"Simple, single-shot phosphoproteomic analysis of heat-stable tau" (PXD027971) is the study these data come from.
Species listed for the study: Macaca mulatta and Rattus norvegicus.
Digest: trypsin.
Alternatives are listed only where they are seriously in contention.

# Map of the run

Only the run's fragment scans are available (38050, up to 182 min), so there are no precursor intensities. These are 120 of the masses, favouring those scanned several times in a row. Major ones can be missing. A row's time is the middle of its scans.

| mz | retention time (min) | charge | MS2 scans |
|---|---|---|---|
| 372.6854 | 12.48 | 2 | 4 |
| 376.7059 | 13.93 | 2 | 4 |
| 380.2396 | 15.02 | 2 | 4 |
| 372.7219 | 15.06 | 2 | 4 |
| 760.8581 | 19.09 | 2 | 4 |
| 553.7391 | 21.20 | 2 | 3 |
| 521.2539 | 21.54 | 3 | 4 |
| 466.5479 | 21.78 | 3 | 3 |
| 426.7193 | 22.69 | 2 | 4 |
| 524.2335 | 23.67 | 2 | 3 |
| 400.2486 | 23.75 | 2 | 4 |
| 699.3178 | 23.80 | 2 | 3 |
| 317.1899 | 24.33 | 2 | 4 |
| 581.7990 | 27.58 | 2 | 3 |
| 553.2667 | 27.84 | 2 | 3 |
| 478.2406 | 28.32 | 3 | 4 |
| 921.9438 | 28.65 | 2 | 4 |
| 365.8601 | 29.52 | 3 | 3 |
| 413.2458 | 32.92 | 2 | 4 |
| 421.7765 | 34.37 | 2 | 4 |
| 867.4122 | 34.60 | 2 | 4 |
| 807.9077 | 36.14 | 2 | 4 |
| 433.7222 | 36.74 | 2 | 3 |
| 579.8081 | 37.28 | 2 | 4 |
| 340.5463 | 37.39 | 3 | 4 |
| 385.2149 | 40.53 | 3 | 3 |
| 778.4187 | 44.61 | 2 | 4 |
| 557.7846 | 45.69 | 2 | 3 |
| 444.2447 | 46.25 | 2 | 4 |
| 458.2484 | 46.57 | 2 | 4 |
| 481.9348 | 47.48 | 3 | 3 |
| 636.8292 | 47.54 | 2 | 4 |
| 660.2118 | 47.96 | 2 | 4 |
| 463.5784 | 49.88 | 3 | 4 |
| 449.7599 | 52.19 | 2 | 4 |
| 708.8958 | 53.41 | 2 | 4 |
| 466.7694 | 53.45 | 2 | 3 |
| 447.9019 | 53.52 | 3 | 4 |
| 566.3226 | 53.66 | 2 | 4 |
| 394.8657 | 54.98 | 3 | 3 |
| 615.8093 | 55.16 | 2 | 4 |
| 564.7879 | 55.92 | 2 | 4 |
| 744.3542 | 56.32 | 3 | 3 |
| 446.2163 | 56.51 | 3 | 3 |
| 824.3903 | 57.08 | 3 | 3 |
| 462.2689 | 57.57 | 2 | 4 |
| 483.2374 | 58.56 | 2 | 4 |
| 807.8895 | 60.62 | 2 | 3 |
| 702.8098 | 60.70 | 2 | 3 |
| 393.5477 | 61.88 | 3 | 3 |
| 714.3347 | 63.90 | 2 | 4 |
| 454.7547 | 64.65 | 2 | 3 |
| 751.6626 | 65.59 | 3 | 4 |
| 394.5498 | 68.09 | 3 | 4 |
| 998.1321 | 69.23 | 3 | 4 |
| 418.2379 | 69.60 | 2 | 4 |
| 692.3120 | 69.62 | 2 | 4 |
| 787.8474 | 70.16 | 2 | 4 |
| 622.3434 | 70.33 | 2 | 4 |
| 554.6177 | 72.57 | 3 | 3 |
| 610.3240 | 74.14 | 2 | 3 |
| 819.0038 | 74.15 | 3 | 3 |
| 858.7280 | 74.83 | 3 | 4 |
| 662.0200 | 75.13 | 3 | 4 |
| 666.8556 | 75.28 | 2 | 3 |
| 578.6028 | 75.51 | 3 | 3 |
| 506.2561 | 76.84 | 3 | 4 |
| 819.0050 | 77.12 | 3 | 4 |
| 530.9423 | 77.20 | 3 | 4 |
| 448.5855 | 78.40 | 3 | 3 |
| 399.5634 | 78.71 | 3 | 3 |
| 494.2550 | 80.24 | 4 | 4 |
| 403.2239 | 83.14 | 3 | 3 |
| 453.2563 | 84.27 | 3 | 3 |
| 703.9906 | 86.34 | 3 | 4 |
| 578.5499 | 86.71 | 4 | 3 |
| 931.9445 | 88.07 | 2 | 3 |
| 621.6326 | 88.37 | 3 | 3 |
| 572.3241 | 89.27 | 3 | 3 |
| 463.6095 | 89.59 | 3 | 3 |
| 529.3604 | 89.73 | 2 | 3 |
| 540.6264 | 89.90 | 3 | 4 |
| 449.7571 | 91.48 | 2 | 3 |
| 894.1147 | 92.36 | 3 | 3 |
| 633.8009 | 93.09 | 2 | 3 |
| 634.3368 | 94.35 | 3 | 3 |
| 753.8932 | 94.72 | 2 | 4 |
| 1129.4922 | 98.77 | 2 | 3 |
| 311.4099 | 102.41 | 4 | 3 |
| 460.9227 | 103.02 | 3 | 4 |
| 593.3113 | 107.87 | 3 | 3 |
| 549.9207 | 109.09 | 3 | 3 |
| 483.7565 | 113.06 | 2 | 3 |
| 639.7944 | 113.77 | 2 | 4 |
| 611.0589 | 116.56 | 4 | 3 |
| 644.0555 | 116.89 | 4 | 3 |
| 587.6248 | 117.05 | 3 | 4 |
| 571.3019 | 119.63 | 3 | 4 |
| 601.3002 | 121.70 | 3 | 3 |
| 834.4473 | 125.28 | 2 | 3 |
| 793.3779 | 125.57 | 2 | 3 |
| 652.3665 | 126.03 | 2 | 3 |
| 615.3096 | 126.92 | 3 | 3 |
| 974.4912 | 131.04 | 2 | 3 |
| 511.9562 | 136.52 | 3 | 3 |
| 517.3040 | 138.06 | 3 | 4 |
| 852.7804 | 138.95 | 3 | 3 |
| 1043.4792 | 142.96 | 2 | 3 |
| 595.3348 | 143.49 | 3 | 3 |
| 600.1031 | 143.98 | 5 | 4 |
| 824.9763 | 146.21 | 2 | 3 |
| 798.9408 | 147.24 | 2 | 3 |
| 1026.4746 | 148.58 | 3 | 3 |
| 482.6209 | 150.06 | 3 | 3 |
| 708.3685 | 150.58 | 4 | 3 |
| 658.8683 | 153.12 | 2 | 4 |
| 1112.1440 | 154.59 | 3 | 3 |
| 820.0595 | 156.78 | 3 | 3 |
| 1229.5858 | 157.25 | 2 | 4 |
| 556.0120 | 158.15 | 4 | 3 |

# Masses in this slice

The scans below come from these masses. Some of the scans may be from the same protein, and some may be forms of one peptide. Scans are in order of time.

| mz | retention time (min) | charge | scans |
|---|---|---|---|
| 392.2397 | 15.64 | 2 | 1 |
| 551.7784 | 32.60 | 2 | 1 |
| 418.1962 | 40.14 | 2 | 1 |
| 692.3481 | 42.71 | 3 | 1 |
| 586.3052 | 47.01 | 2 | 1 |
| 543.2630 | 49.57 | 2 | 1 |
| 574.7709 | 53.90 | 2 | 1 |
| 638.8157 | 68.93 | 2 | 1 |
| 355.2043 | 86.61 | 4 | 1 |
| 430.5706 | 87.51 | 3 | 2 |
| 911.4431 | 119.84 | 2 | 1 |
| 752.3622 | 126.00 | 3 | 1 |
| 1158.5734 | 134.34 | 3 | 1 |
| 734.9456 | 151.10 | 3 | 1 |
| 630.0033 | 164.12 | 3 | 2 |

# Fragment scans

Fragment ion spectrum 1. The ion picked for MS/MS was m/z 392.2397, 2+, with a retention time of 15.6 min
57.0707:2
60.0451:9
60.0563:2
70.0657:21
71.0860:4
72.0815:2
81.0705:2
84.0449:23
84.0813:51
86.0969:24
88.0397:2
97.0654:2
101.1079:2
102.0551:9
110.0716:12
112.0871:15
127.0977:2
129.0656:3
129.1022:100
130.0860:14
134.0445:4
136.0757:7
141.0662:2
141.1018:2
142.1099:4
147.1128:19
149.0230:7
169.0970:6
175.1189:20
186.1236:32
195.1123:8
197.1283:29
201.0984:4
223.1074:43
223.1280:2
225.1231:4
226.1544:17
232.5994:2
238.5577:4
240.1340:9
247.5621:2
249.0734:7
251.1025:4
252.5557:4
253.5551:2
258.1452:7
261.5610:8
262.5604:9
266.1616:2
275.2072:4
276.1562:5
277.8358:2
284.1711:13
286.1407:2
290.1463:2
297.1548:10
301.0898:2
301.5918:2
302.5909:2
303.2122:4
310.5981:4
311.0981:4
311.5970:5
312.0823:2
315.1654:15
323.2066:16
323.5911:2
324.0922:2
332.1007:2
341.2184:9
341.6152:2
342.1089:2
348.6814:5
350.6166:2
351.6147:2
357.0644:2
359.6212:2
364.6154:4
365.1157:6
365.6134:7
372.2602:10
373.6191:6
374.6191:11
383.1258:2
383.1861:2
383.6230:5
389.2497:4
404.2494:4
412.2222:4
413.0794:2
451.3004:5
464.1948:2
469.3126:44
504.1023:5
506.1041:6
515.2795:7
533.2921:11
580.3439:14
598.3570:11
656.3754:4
ID: GKEPPKK
Chance of being right: 98%
Not ruled out: none close
Identified fragments:
y1-H2O: 129.1022
immonium K-NH3: 84.0813
y4: 469.3126
b2: 186.1236
immonium E-H2O: 84.0449
immonium P: 70.0657
y1: 147.1128
internal PPK: 323.2066
b3: 315.1654
y5-H2O: 580.3439
y1-NH3: 130.0860
y5: 598.3570
b3-H2O: 297.1548
y3: 372.2602
immonium E: 102.0551
b2-NH3: 169.0970
y4-H2O: 451.3004
b4: 412.2222
y2: 275.2072
immonium K: 101.1079

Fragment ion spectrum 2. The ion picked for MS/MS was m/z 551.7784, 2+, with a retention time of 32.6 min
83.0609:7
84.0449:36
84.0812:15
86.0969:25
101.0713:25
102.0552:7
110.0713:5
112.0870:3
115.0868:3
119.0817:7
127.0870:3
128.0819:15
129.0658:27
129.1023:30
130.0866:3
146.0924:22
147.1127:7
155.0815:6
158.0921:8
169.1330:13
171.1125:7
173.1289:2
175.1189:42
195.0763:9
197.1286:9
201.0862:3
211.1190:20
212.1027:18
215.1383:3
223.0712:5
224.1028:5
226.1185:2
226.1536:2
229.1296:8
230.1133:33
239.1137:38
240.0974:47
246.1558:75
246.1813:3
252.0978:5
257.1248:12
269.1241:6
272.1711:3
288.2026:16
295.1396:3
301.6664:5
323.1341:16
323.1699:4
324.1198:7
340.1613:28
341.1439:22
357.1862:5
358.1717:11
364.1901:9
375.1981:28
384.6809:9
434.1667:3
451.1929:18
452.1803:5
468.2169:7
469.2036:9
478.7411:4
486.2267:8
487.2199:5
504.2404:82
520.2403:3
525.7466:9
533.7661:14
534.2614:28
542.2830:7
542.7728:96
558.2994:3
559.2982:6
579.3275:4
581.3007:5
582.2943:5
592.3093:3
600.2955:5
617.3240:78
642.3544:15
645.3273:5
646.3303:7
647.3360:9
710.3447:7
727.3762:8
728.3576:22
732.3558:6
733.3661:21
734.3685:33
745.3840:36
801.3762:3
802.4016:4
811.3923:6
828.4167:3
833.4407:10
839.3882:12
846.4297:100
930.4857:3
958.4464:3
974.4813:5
ID: QQTQIEEAR
Chance of being right: 99%
Not ruled out: none close
Identified fragments:
y7: 846.4297
p-H2O^2+: 542.7728
y4: 504.2404
y5: 617.3240
y2: 246.1558
b2-NH3: 240.0974
y1: 175.1189
b2-H2O: 239.1137
y6: 745.3840
immonium E-H2O: 84.0449
internal QT: 230.1133
b3-H2O: 340.1613
y3: 375.1981
a1: 101.0713
immonium L/I: 86.0969
b3-NH3: 341.1439
b6: 728.3576
internal QT-H2O: 212.1027
b7-H2O: 839.3882
b2: 257.1248
b3: 358.1717
y6-H2O^2+: 364.1901
b4-NH3: 469.2036
a2: 229.1296
b4: 486.2267
y1-NH3: 158.0921
y6-H2O: 727.3762
b4-H2O: 468.2169
immonium E: 102.0552
b6-H2O: 710.3447
y8: 974.4813
y3-H2O: 357.1862
b5-H2O: 581.3007
y5-NH3: 600.2955
y8-H2O^2+: 478.7411
y7-H2O: 828.4167
immonium R-NH3: 112.0870
internal EA: 201.0862

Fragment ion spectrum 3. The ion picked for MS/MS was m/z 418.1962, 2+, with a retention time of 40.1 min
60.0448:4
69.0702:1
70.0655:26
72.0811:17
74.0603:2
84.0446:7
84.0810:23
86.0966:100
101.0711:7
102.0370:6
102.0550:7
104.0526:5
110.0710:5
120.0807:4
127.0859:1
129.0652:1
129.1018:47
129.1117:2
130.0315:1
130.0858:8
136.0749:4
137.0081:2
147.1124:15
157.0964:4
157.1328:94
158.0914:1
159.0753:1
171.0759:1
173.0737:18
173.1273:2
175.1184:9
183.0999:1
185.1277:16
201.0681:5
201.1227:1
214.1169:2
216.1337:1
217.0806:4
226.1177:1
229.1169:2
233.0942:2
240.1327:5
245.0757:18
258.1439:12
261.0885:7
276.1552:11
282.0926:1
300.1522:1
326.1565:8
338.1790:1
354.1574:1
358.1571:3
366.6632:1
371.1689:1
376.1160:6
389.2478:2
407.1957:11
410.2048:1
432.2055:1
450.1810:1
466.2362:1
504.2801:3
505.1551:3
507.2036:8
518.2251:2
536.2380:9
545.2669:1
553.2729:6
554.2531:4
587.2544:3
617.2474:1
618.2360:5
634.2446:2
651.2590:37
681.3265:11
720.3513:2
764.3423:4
ID: ALDEMEK
Chance of being right: 99%
Not ruled out: none close
Identified fragments:
immonium L/I: 86.0966
a2: 157.1328
y1-H2O: 129.1018
y5: 651.2590
immonium K-NH3: 84.0810
internal DE: 245.0757
b2: 185.1277
y1: 147.1124
y2-H2O: 258.1439
y2: 276.1552
y3: 407.1957
y4: 536.2380
y1-NH3: 130.0858
immonium E: 102.0550
immonium E-H2O: 84.0446
internal EM: 261.0885
internal DEM: 376.1160
immonium M: 104.0526
y6: 764.3423
internal DE-CO: 217.0806
internal DEME: 505.1551
internal LDE: 358.1571
y4-H2O: 518.2251
internal EM-CO: 233.0942
internal LD: 229.1169
y5-NH3: 634.2446
internal LD-CO: 201.1227
b3: 300.1522

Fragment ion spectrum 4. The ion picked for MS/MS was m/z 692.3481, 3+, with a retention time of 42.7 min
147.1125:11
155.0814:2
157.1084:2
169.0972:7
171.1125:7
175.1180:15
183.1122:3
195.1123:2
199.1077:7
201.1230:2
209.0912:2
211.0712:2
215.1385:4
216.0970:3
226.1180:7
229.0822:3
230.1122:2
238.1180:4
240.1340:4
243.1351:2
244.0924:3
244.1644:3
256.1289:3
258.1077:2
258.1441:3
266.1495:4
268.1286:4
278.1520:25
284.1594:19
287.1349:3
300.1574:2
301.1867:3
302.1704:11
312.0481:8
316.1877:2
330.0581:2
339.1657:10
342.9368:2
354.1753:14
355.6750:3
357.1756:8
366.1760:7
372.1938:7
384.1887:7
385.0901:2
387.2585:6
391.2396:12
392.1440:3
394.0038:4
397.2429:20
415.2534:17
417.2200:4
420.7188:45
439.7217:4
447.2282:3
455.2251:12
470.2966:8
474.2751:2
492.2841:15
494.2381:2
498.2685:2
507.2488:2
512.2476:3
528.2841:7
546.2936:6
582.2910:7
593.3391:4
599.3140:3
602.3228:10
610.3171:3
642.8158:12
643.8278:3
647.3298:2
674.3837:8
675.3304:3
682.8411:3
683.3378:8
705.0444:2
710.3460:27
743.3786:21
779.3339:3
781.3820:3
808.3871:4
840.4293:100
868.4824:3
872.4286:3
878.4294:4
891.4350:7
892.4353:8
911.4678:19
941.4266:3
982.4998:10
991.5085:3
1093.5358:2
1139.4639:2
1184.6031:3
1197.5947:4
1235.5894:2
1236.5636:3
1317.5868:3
ID: PTSAPQQPASQAAPPTQGQGR
Chance of being right: 99%
Not ruled out: none close
Identified fragments:
y8: 840.4293
y8^2+: 420.7188
b7: 710.3460
y7: 743.3786
y9: 911.4678
y1: 175.1180
internal PQQ: 354.1753
internal PASQA: 455.2251
y10: 982.4998
b4-H2O: 339.1657
y14^2+: 683.3378
b4: 357.1756
internal AP: 169.0972
b2: 199.1077
a2: 171.1125
internal PQ: 226.1180
b6: 582.2910
y7^2+: 372.1938
internal SAPQ: 384.1887
b9: 878.4294
b3-H2O: 268.1286
y4: 417.2200
internal APP: 266.1495
y12: 1197.5947
internal AAP: 240.1340
internal SAP-H2O: 238.1180
internal SQ: 216.0970
internal SAP: 256.1289
internal ASQ: 287.1349
internal PTQGQ: 512.2476
y9-H2O^2+: 447.2282
a3: 258.1441
b11: 1093.5358
b13: 1235.5894
internal PP: 195.1123
internal TQ: 230.1122
y1-H2O: 157.1084

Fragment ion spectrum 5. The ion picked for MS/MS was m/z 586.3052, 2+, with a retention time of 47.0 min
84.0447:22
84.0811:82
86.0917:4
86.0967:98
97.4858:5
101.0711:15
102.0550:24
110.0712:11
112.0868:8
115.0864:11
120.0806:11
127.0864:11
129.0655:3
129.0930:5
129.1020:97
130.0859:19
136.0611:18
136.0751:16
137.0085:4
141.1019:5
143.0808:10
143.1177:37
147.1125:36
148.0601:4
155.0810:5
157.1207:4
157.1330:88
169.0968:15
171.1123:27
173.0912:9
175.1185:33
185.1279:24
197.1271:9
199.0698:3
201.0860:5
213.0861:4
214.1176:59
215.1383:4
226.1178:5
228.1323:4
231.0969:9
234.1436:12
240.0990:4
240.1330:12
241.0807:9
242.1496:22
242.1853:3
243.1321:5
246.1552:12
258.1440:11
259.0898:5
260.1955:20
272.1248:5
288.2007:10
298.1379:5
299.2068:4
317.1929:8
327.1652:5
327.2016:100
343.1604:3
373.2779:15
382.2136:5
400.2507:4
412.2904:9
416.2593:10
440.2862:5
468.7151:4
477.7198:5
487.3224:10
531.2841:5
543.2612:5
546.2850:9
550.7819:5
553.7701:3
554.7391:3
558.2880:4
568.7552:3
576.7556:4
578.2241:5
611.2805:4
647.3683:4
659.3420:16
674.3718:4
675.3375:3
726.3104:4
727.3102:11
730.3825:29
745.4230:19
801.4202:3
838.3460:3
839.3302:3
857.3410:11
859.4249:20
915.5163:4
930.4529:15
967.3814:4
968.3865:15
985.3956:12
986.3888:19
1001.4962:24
ID: AVAAEAQDVAAR
Chance of being right: 99%
Not ruled out: none close
Identified fragments:
a2: 143.1177
y1: 175.1185
y7: 730.3825
b2: 171.1123
immonium E: 102.0550
y10: 1001.4962
immonium E-H2O: 84.0447
b3: 242.1496
y8: 859.4249
y6: 659.3420
immonium Q: 101.0711
y9: 930.4529
y2: 246.1552
y4: 416.2593
y3: 317.1929
immonium R-NH3: 112.0868
y5: 531.2841
y11^2+: 550.7819

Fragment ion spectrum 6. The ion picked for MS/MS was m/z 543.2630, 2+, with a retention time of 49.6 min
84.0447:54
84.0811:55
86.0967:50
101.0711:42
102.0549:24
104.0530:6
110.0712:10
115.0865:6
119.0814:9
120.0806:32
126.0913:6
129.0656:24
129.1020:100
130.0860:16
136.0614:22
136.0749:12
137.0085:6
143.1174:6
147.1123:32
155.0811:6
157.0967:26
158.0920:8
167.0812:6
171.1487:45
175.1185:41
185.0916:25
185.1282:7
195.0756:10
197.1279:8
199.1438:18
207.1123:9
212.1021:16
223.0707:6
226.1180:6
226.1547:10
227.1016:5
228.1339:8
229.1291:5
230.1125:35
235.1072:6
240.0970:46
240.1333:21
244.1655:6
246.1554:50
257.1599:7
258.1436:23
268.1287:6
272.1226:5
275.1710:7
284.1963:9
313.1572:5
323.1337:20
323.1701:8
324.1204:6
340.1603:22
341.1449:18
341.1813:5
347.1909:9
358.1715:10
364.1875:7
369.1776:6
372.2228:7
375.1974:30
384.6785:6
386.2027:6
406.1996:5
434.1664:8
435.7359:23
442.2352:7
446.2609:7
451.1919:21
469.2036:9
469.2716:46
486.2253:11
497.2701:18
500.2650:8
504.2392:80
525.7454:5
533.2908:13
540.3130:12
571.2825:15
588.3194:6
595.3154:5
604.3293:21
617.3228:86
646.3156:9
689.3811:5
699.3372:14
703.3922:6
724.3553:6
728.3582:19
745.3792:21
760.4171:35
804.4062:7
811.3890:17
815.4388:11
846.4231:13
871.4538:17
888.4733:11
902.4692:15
Relative to scan 2, this peptide measures about 17.03 Da lighter. Shared peaks include that scan's y1, y2, y3, y4, y5, y6 and y7. Shifted by that mass: scan 2's b2 to 240.0970, b3 to 341.1449, b4 to 469.2036.
ID: [Gln->pyro-Glu]-QQTQIEEAR
Chance of being right: 99%
Not ruled out: none close
Identified fragments:
y5: 617.3228
y4: 504.2392
a1: 84.0447
immonium L/I: 86.0967
y2: 246.1554
b2: 240.0970
immonium Q: 101.0711
y1: 175.1185
y3: 375.1974
immonium E: 102.0549
b4-H2O: 451.1919
y6: 745.3792
b3-H2O: 323.1337
y6-NH3: 728.3582
b3: 341.1449
a2: 212.1021
y7: 846.4231
y4-H2O: 486.2253
y3-NH3: 358.1715
b4: 469.2036
y1-NH3: 158.0920
y6-H2O^2+: 364.1875
b3-NH3: 324.1204
b2-NH3: 223.0707
y2-NH3: 229.1291
Probably mixed in: SPSFQAPPQK [z=2] - y1 147.1123, b2 185.0916, b3 272.1226, y2 275.1710, y3 372.2228, y4 469.2716, y5 540.3130, y7 815.4388, y8 902.4692

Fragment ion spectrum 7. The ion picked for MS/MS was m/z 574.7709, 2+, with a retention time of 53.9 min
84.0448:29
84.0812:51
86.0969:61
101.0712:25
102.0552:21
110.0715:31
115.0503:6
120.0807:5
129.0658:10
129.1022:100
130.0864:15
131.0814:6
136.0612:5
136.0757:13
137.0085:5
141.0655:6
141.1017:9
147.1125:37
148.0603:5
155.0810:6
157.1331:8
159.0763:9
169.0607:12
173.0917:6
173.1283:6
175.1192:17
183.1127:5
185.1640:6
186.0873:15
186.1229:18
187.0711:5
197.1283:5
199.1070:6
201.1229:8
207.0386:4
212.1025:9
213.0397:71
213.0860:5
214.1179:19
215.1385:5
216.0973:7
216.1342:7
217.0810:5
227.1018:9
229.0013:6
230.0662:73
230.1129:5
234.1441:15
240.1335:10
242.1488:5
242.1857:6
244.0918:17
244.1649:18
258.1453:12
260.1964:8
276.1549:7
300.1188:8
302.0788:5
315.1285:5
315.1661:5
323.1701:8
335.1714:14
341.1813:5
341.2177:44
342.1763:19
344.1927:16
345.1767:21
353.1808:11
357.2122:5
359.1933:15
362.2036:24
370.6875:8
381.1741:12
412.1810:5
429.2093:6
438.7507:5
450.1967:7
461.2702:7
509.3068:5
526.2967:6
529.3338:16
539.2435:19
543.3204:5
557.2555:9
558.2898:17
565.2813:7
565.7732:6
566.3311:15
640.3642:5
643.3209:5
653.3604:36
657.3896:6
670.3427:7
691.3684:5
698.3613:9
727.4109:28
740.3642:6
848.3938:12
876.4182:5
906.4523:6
ID: QTS[Phospho]VSGPAPPK
Chance of being right: 95%
Not ruled out: none close
Identified fragments:
y1-H2O: 129.1022
immonium K-NH3: 84.0812
y3: 341.2177
y1: 147.1125
y7: 653.3604
immonium Q-NH3: 84.0448
a1: 101.0712
y2: 244.1649
y1-NH3: 130.0864
y6: 566.3311
b2-H2O: 212.1025
b2: 230.1129
y5: 509.3068
b2-NH3: 213.0860

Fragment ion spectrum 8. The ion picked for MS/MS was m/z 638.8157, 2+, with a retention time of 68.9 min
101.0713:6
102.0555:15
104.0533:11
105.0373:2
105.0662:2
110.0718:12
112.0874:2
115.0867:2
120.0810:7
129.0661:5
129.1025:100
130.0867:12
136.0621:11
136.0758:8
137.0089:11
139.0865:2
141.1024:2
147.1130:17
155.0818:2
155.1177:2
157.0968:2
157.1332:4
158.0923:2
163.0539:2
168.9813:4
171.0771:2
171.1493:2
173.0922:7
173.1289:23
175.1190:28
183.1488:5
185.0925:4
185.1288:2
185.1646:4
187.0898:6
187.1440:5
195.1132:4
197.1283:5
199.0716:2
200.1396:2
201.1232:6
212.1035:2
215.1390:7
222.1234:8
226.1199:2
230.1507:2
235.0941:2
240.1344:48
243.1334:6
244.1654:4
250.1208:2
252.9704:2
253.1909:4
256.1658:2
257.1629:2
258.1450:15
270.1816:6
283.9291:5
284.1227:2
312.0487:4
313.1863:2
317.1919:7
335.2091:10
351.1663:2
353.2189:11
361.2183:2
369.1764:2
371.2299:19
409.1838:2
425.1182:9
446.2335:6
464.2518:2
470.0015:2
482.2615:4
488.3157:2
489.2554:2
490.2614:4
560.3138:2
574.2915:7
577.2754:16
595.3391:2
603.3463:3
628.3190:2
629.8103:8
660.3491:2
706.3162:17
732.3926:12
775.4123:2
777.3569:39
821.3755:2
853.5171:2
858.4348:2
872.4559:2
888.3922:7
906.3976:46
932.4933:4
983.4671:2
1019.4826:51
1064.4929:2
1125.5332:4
ID: EKLEAEMEAAR
Chance of being right: 99%
Not ruled out: none close
Identified fragments:
y9: 1019.4826
b2-H2O: 240.1344
y8: 906.3976
y7: 777.3569
y1: 175.1190
b3: 371.2299
y6: 706.3162
y5: 577.2754
a1: 102.0555
b2: 258.1450
b3-H2O: 353.2189
immonium M: 104.0533
p-H2O^2+: 629.8103
y10^2+: 574.2915
internal LE-CO: 215.1390
y8-H2O: 888.3922
y3: 317.1919
y4: 446.2335
internal LE: 243.1334
b4-H2O: 482.2615
y1-NH3: 158.0923
immonium R-NH3: 112.0874
a2: 230.1507

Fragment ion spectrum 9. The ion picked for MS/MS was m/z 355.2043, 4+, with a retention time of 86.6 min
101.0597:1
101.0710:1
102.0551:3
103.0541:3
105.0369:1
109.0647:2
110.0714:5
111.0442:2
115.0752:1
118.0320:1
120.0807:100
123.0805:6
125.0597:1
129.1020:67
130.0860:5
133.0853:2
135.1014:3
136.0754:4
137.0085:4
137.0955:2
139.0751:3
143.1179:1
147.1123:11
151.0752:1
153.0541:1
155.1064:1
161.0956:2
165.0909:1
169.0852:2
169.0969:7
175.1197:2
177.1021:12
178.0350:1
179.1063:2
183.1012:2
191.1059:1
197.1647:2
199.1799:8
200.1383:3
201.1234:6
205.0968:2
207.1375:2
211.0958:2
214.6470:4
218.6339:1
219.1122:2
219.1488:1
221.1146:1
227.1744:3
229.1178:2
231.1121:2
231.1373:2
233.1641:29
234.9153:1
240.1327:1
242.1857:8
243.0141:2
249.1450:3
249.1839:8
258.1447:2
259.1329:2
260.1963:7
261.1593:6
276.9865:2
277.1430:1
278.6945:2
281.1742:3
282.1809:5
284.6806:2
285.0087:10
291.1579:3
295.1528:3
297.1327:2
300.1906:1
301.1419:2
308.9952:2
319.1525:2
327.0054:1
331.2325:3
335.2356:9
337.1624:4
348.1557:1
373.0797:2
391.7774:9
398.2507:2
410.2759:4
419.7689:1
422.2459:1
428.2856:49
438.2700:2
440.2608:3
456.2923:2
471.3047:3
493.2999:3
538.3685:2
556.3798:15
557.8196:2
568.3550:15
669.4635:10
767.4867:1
ID: GFVEFAAKPPARK
Chance of being right: 99%
Not ruled out: none close
Identified fragments:
immonium F: 120.0807
y1-H2O: 129.1020
y5: 568.3550
a2: 177.1021
y1: 147.1123
y1-NH3: 130.0860
y4: 471.3047
immonium E: 102.0551
y9^2+: 493.2999
y5^2+: 284.6806
b2: 205.0968
y10^2+: 557.8196
y7: 767.4867
y8^2+: 419.7689
internal EFA: 348.1557

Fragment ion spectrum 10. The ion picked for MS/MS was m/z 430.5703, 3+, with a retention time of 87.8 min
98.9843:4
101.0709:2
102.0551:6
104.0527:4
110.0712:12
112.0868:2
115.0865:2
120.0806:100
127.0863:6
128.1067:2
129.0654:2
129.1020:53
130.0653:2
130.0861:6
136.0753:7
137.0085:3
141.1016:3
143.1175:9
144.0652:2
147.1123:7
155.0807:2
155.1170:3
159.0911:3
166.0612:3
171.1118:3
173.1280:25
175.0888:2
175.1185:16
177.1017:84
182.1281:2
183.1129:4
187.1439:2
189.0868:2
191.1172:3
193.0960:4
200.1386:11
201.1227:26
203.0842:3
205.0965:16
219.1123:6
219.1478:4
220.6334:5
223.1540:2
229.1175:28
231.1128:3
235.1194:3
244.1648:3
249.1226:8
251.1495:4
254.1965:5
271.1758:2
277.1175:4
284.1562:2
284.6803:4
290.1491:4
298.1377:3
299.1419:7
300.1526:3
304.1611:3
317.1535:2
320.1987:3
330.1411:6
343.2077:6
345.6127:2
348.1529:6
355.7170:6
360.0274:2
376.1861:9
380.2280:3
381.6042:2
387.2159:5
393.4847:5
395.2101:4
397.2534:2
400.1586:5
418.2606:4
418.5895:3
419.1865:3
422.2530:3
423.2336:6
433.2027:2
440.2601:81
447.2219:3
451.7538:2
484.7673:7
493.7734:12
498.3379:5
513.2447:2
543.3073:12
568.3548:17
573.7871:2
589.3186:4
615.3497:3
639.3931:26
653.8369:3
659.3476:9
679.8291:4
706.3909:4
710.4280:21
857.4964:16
Relative to scan 9, the neutral mass is about 128.10 Da lighter. The peaks in common include that scan's b2. Moved by the same mass, divided by the ion's charge: scan 9's y4 to 343.2077 (y3 here), y5 to 440.2601 (y4 here), y5^2+ to 220.6334 (y4^2+ here), y7 to 639.3931 (y6 here), y8^2+ to 355.7170 (y7^2+ here).
ID: GFVEFAAKPPAR
Chance of being right: 99%
Not ruled out: none close
Identified fragments:
immonium F: 120.0806
a2: 177.1017
y4: 440.2601
internal VE: 229.1175
internal VE-CO: 201.1227
y6: 639.3931
y7: 710.4280
y5: 568.3548
y1: 175.1185
b2: 205.0965
y8: 857.4964
y9^2+: 493.7734
y10^2+: 543.3073
internal AK: 200.1386
internal FVE: 376.1861
internal EF-CO: 249.1226
y9-H2O^2+: 484.7673
internal FA: 219.1123
y7^2+: 355.7170
internal EFA: 348.1529
y3: 343.2077
immonium E: 102.0551
internal EFA-H2O: 330.1411
y4-NH3: 423.2336
y4^2+: 220.6334
internal EF: 277.1175
internal FAA: 290.1491
y5^2+: 284.6803
internal VEFA: 447.2219
internal FA-CO: 191.1172
y4-H2O: 422.2530
y6^2+: 320.1987
b3: 304.1611
internal AAK: 271.1758
immonium R-NH3: 112.0868
b4: 433.2027

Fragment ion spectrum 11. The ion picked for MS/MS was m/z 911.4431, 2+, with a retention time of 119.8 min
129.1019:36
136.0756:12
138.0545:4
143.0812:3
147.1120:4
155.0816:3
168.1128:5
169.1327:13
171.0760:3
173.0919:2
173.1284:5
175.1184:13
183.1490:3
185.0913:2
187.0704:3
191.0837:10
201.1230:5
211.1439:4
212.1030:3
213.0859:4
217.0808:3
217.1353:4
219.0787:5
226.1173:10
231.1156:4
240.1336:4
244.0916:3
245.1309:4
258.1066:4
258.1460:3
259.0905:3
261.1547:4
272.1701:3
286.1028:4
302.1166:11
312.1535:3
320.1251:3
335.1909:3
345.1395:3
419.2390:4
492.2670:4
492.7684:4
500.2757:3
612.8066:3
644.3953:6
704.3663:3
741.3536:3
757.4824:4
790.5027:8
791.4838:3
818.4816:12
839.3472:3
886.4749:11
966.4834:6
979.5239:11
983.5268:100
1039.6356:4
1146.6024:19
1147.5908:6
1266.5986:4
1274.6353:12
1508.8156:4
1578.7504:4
ID: LMSSEQYPPQELFPR
Chance of being right: 99%
Not ruled out: none close
Identified fragments:
y8: 983.5268
y1: 175.1184
immonium Y: 136.0756
y7: 886.4749
internal PQ: 226.1173
internal MS-CO: 191.0837
internal MS: 219.0787
a2: 217.1353
y3: 419.2390
internal EQ: 258.1066
b2: 245.1309
y8^2+ isotope: 492.7684
y8^2+: 492.2670
internal SE: 217.0808
internal SEQ: 345.1395
y2: 272.1701

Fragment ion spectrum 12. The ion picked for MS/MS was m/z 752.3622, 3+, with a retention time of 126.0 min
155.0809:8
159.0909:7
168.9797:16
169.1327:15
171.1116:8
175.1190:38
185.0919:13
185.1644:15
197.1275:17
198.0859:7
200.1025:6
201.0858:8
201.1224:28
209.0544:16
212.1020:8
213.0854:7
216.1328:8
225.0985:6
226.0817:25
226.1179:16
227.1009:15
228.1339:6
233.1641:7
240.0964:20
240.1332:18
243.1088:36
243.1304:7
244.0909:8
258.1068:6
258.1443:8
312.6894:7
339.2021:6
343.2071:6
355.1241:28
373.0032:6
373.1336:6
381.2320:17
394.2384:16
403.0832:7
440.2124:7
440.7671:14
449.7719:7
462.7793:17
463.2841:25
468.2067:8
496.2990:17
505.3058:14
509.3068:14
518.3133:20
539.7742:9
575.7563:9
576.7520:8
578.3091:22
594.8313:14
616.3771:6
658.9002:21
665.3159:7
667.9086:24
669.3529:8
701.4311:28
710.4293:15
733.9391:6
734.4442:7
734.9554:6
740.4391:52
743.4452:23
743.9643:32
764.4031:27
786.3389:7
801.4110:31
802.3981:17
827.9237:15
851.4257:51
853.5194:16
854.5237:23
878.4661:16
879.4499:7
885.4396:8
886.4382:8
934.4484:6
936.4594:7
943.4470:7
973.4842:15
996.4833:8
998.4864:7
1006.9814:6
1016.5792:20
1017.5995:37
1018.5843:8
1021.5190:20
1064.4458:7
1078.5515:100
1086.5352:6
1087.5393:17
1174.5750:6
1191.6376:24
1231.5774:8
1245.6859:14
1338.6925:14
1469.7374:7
ID: NQQDDGKMFIGGLSWDTSKK
Chance of being right: 99%
Not ruled out: none close
Identified fragments:
y10: 1078.5515
y7: 851.4257
b2: 243.1088
y6: 764.4031
b2-NH3: 226.0817
y4: 463.2841
y11: 1191.6376
y5: 578.3091
y9: 1021.5190
internal GLS-H2O: 240.1332
y15^2+: 827.9237
y12: 1338.6925
y10^2+: 539.7742
y16^2+: 885.4396
internal GLS: 258.1443
y18-NH3^2+: 998.4864
immonium W: 159.0909
b9: 1064.4458
b7: 786.3389
y13: 1469.7374
b2-H2O: 225.0985
y17-NH3^2+: 934.4484
y18^2+: 1006.9814
internal IGG: 228.1339

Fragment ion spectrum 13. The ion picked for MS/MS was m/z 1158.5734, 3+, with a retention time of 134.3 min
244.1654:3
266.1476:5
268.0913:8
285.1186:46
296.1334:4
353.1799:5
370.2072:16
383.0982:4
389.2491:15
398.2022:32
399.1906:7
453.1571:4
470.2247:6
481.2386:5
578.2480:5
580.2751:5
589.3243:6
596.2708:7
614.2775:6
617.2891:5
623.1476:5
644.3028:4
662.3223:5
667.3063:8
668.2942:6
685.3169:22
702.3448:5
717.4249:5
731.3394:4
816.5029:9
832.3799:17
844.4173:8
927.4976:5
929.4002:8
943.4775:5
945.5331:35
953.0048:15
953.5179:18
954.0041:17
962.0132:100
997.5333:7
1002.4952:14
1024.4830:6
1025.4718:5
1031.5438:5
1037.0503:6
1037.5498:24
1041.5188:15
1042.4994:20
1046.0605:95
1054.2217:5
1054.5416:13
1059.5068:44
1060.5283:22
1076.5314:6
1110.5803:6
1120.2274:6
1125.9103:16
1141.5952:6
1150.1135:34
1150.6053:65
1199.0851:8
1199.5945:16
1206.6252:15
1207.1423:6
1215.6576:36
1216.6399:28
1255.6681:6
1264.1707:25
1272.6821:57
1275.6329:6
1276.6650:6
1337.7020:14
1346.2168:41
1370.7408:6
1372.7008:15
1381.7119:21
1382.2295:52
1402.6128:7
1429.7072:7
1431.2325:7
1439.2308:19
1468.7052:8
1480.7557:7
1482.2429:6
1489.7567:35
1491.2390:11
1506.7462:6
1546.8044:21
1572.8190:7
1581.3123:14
ID: S[Phospho]QSLTN[Deamidated]AFNLPEPAPPRPSLSQDEVKAETIR
Chance of being right: 90%
Not ruled out: none close
Identified fragments:
y17^2+: 962.0132
y19^2+: 1046.0605
y21-NH3^2+: 1150.6053
y23^2+: 1272.6821
b3-H3PO4: 285.1186
b10-H3PO4: 1059.5068
y24^2+: 1346.2168
y22^2+: 1215.6576
y8: 945.5331
y27^2+: 1489.7567
y21-H2O^2+: 1150.1135
b4-H3PO4: 398.2022
y23-NH3^2+: 1264.1707
y19-NH3^2+: 1037.5498
b7-H3PO4: 685.3169
y25^2+: 1381.7119
y26^2+: 1439.2308
y17-NH3^2+: 953.5179
b8-H3PO4: 832.3799
p-H3PO4^3+: 1125.9103
y17-H2O^2+: 953.0048
y22-H2O^2+: 1206.6252
y3: 389.2491
y25-H2O^2+: 1372.7008
y24-NH3^2+: 1337.7020
y29-NH3^2+: 1581.3123
y7: 816.5029
y27-H2O^2+: 1480.7557
y14: 1572.8190
b27-H3PO4^2+: 1429.7072
y18^2+: 997.5333
y12-H2O: 1370.7408
y19-H2O^2+: 1037.0503
y5: 589.3243
y11: 1275.6329
y20^2+: 1110.5803
y22-NH3^2+: 1207.1423
b6-H3PO4: 614.2775
y6: 717.4249
internal PAP: 266.1476
b3: 383.0982

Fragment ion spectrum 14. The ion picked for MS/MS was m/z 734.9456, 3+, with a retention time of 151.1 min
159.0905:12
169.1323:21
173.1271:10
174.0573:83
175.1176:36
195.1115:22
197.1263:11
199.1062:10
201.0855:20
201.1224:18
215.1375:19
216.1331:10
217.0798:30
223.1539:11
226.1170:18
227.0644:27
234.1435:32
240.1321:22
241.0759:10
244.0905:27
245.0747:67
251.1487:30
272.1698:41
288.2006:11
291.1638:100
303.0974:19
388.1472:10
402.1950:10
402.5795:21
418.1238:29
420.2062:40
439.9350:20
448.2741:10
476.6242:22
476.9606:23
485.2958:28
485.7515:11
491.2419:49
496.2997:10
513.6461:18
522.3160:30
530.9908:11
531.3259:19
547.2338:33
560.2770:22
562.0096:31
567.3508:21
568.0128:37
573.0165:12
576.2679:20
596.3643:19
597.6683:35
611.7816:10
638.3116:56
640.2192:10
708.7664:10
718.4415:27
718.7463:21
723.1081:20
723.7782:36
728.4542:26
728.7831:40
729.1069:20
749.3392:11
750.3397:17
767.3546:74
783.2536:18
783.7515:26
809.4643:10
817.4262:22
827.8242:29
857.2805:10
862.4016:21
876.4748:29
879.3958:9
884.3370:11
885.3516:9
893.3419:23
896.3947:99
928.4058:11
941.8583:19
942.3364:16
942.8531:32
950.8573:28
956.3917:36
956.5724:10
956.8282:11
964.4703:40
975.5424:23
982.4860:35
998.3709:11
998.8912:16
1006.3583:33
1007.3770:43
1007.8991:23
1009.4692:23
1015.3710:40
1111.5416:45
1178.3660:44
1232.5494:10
ID: MEDMNEYS[Phospho]NIEEFAEGSK
Chance of being right: 70%
Not ruled out: MEDMNEY[Phospho]SNIEEFAEGSK (20%)
Identified fragments under the best match:
y3: 291.1638
y8: 896.3947
y7: 767.3546
y6: 638.3116
y5: 491.2419
y4: 420.2062
y2: 234.1435
y9: 1009.4692
y7-H2O: 749.3392
y2-H2O: 216.1331
y4-H2O: 402.1950

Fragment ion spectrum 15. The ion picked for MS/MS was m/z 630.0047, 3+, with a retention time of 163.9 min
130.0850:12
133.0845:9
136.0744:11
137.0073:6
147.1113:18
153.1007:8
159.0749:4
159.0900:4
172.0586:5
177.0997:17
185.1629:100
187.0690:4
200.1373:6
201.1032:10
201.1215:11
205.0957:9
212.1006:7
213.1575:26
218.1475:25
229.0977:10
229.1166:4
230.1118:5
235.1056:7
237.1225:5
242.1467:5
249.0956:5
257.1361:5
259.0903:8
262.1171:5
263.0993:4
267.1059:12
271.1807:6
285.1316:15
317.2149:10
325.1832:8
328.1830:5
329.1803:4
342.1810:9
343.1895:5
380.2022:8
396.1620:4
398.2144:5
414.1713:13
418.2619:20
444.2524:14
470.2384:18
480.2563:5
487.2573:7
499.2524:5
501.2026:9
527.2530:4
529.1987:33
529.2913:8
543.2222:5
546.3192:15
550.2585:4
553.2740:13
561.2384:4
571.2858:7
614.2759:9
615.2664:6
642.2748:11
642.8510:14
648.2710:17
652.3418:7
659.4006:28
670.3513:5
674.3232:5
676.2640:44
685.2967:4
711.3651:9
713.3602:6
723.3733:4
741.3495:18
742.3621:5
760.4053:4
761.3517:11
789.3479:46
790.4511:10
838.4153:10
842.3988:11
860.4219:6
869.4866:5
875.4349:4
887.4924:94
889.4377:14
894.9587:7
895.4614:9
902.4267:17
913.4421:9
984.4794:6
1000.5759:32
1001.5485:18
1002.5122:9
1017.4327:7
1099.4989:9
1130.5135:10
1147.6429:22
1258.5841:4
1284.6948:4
ID: VLDFEHFLPMLQTVAK
Chance of being right: 99%
Not ruled out: none close
Identified fragments:
a2: 185.1629
y8: 887.4924
internal DFEH: 529.1987
y9: 1000.5759
y6: 659.4006
b2: 213.1575
y2: 218.1475
y10: 1147.6429
y4: 418.2619
b6: 741.3495
internal PMLQ: 470.2384
y1: 147.1113
y5: 546.3192
internal HF: 285.1316
y11^2+: 642.8510
y8^2+: 444.2524
internal FEH: 414.1713
y1-NH3: 130.0850
internal EH: 267.1059
y2-NH3: 201.1215
y14^2+: 838.4153
internal PM-CO: 201.1032
y3: 317.2149
internal PM: 229.0977
y15^2+ isotope: 895.4614
internal LPM: 342.1810
y5-NH3: 529.2913
y15^2+: 894.9587
internal QT-H2O: 212.1006
internal PMLQT: 571.2858
internal DF-CO: 235.1056
y2-H2O: 200.1373
internal HF-CO: 257.1361
y8-H2O: 869.4866
internal LQ: 242.1467
internal EH-H2O: 249.0956
b3: 328.1830
internal QT: 230.1118
internal HFL: 398.2144
internal PMLQTV: 670.3513
internal LD: 229.1166
y11: 1284.6948
internal FEH-H2O: 396.1620
internal DF: 263.0993
internal FEHF: 561.2384
internal QTV: 329.1803
internal EHFL: 527.2530

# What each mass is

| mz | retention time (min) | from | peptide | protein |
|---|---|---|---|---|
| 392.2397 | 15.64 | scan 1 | GKEPPKK | HNRNPDL |
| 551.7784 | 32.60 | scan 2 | QQTQIEEAR | AGRN |
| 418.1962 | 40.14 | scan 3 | ALDEMEK | PSPC1 |
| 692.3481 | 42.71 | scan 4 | PTSAPQQPASQAAPPTQGQGR | SYN1 |
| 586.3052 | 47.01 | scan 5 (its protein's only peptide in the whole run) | AVAAEAQDVAAR | LAMA5 (rests on one peptide) |
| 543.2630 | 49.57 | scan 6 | [Gln->pyro-Glu]-QQTQIEEAR | AGRN |
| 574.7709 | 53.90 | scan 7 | QTS[Phospho]VSGPAPPK | SYN1 |
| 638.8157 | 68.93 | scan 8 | EKLEAEMEAAR | PSPC1 |
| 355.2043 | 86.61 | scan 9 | GFVEFAAKPPARK | PSPC1 |
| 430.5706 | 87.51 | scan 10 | GFVEFAAKPPAR | PSPC1 |
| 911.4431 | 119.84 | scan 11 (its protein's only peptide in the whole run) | LMSSEQYPPQELFPR | BAIAP2L2 (rests on one peptide) |
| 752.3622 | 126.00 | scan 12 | NQQDDGKMFIGGLSWDTSKK | HNRNPDL |
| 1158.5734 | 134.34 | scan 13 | S[Phospho]QSLTN[Deamidated]AFNLPEPAPPRPSLSQDEVKAETIR | SYN1 |
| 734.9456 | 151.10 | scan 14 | MEDMNEYS[Phospho]NIEEFAEGSK (site uncertain) | HNRNPDL |
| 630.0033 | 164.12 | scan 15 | VLDFEHFLPMLQTVAK | Myl6 |

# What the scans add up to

- Scans 1, 12 and 14: 3 peptides of Heterogeneous nuclear ribonucleoprotein D-like (HNRNPDL, H9ESS0). These scans cover residues 120-137, 143-162 and 228-234 of its 420 residues.
- Scans 3, 8, 9 and 10: 4 peptides of Paraspeckle component 1 (PSPC1, F6XYS7). These scans cover residues 199-211, 281-287 and 302-312 of its 523 residues.
- Scans 4, 7 and 13: 3 peptides of Synapsin-1 (SYN1, H9EU66). These scans cover residues 511-531, 566-576 and 663-693 of its 705 residues.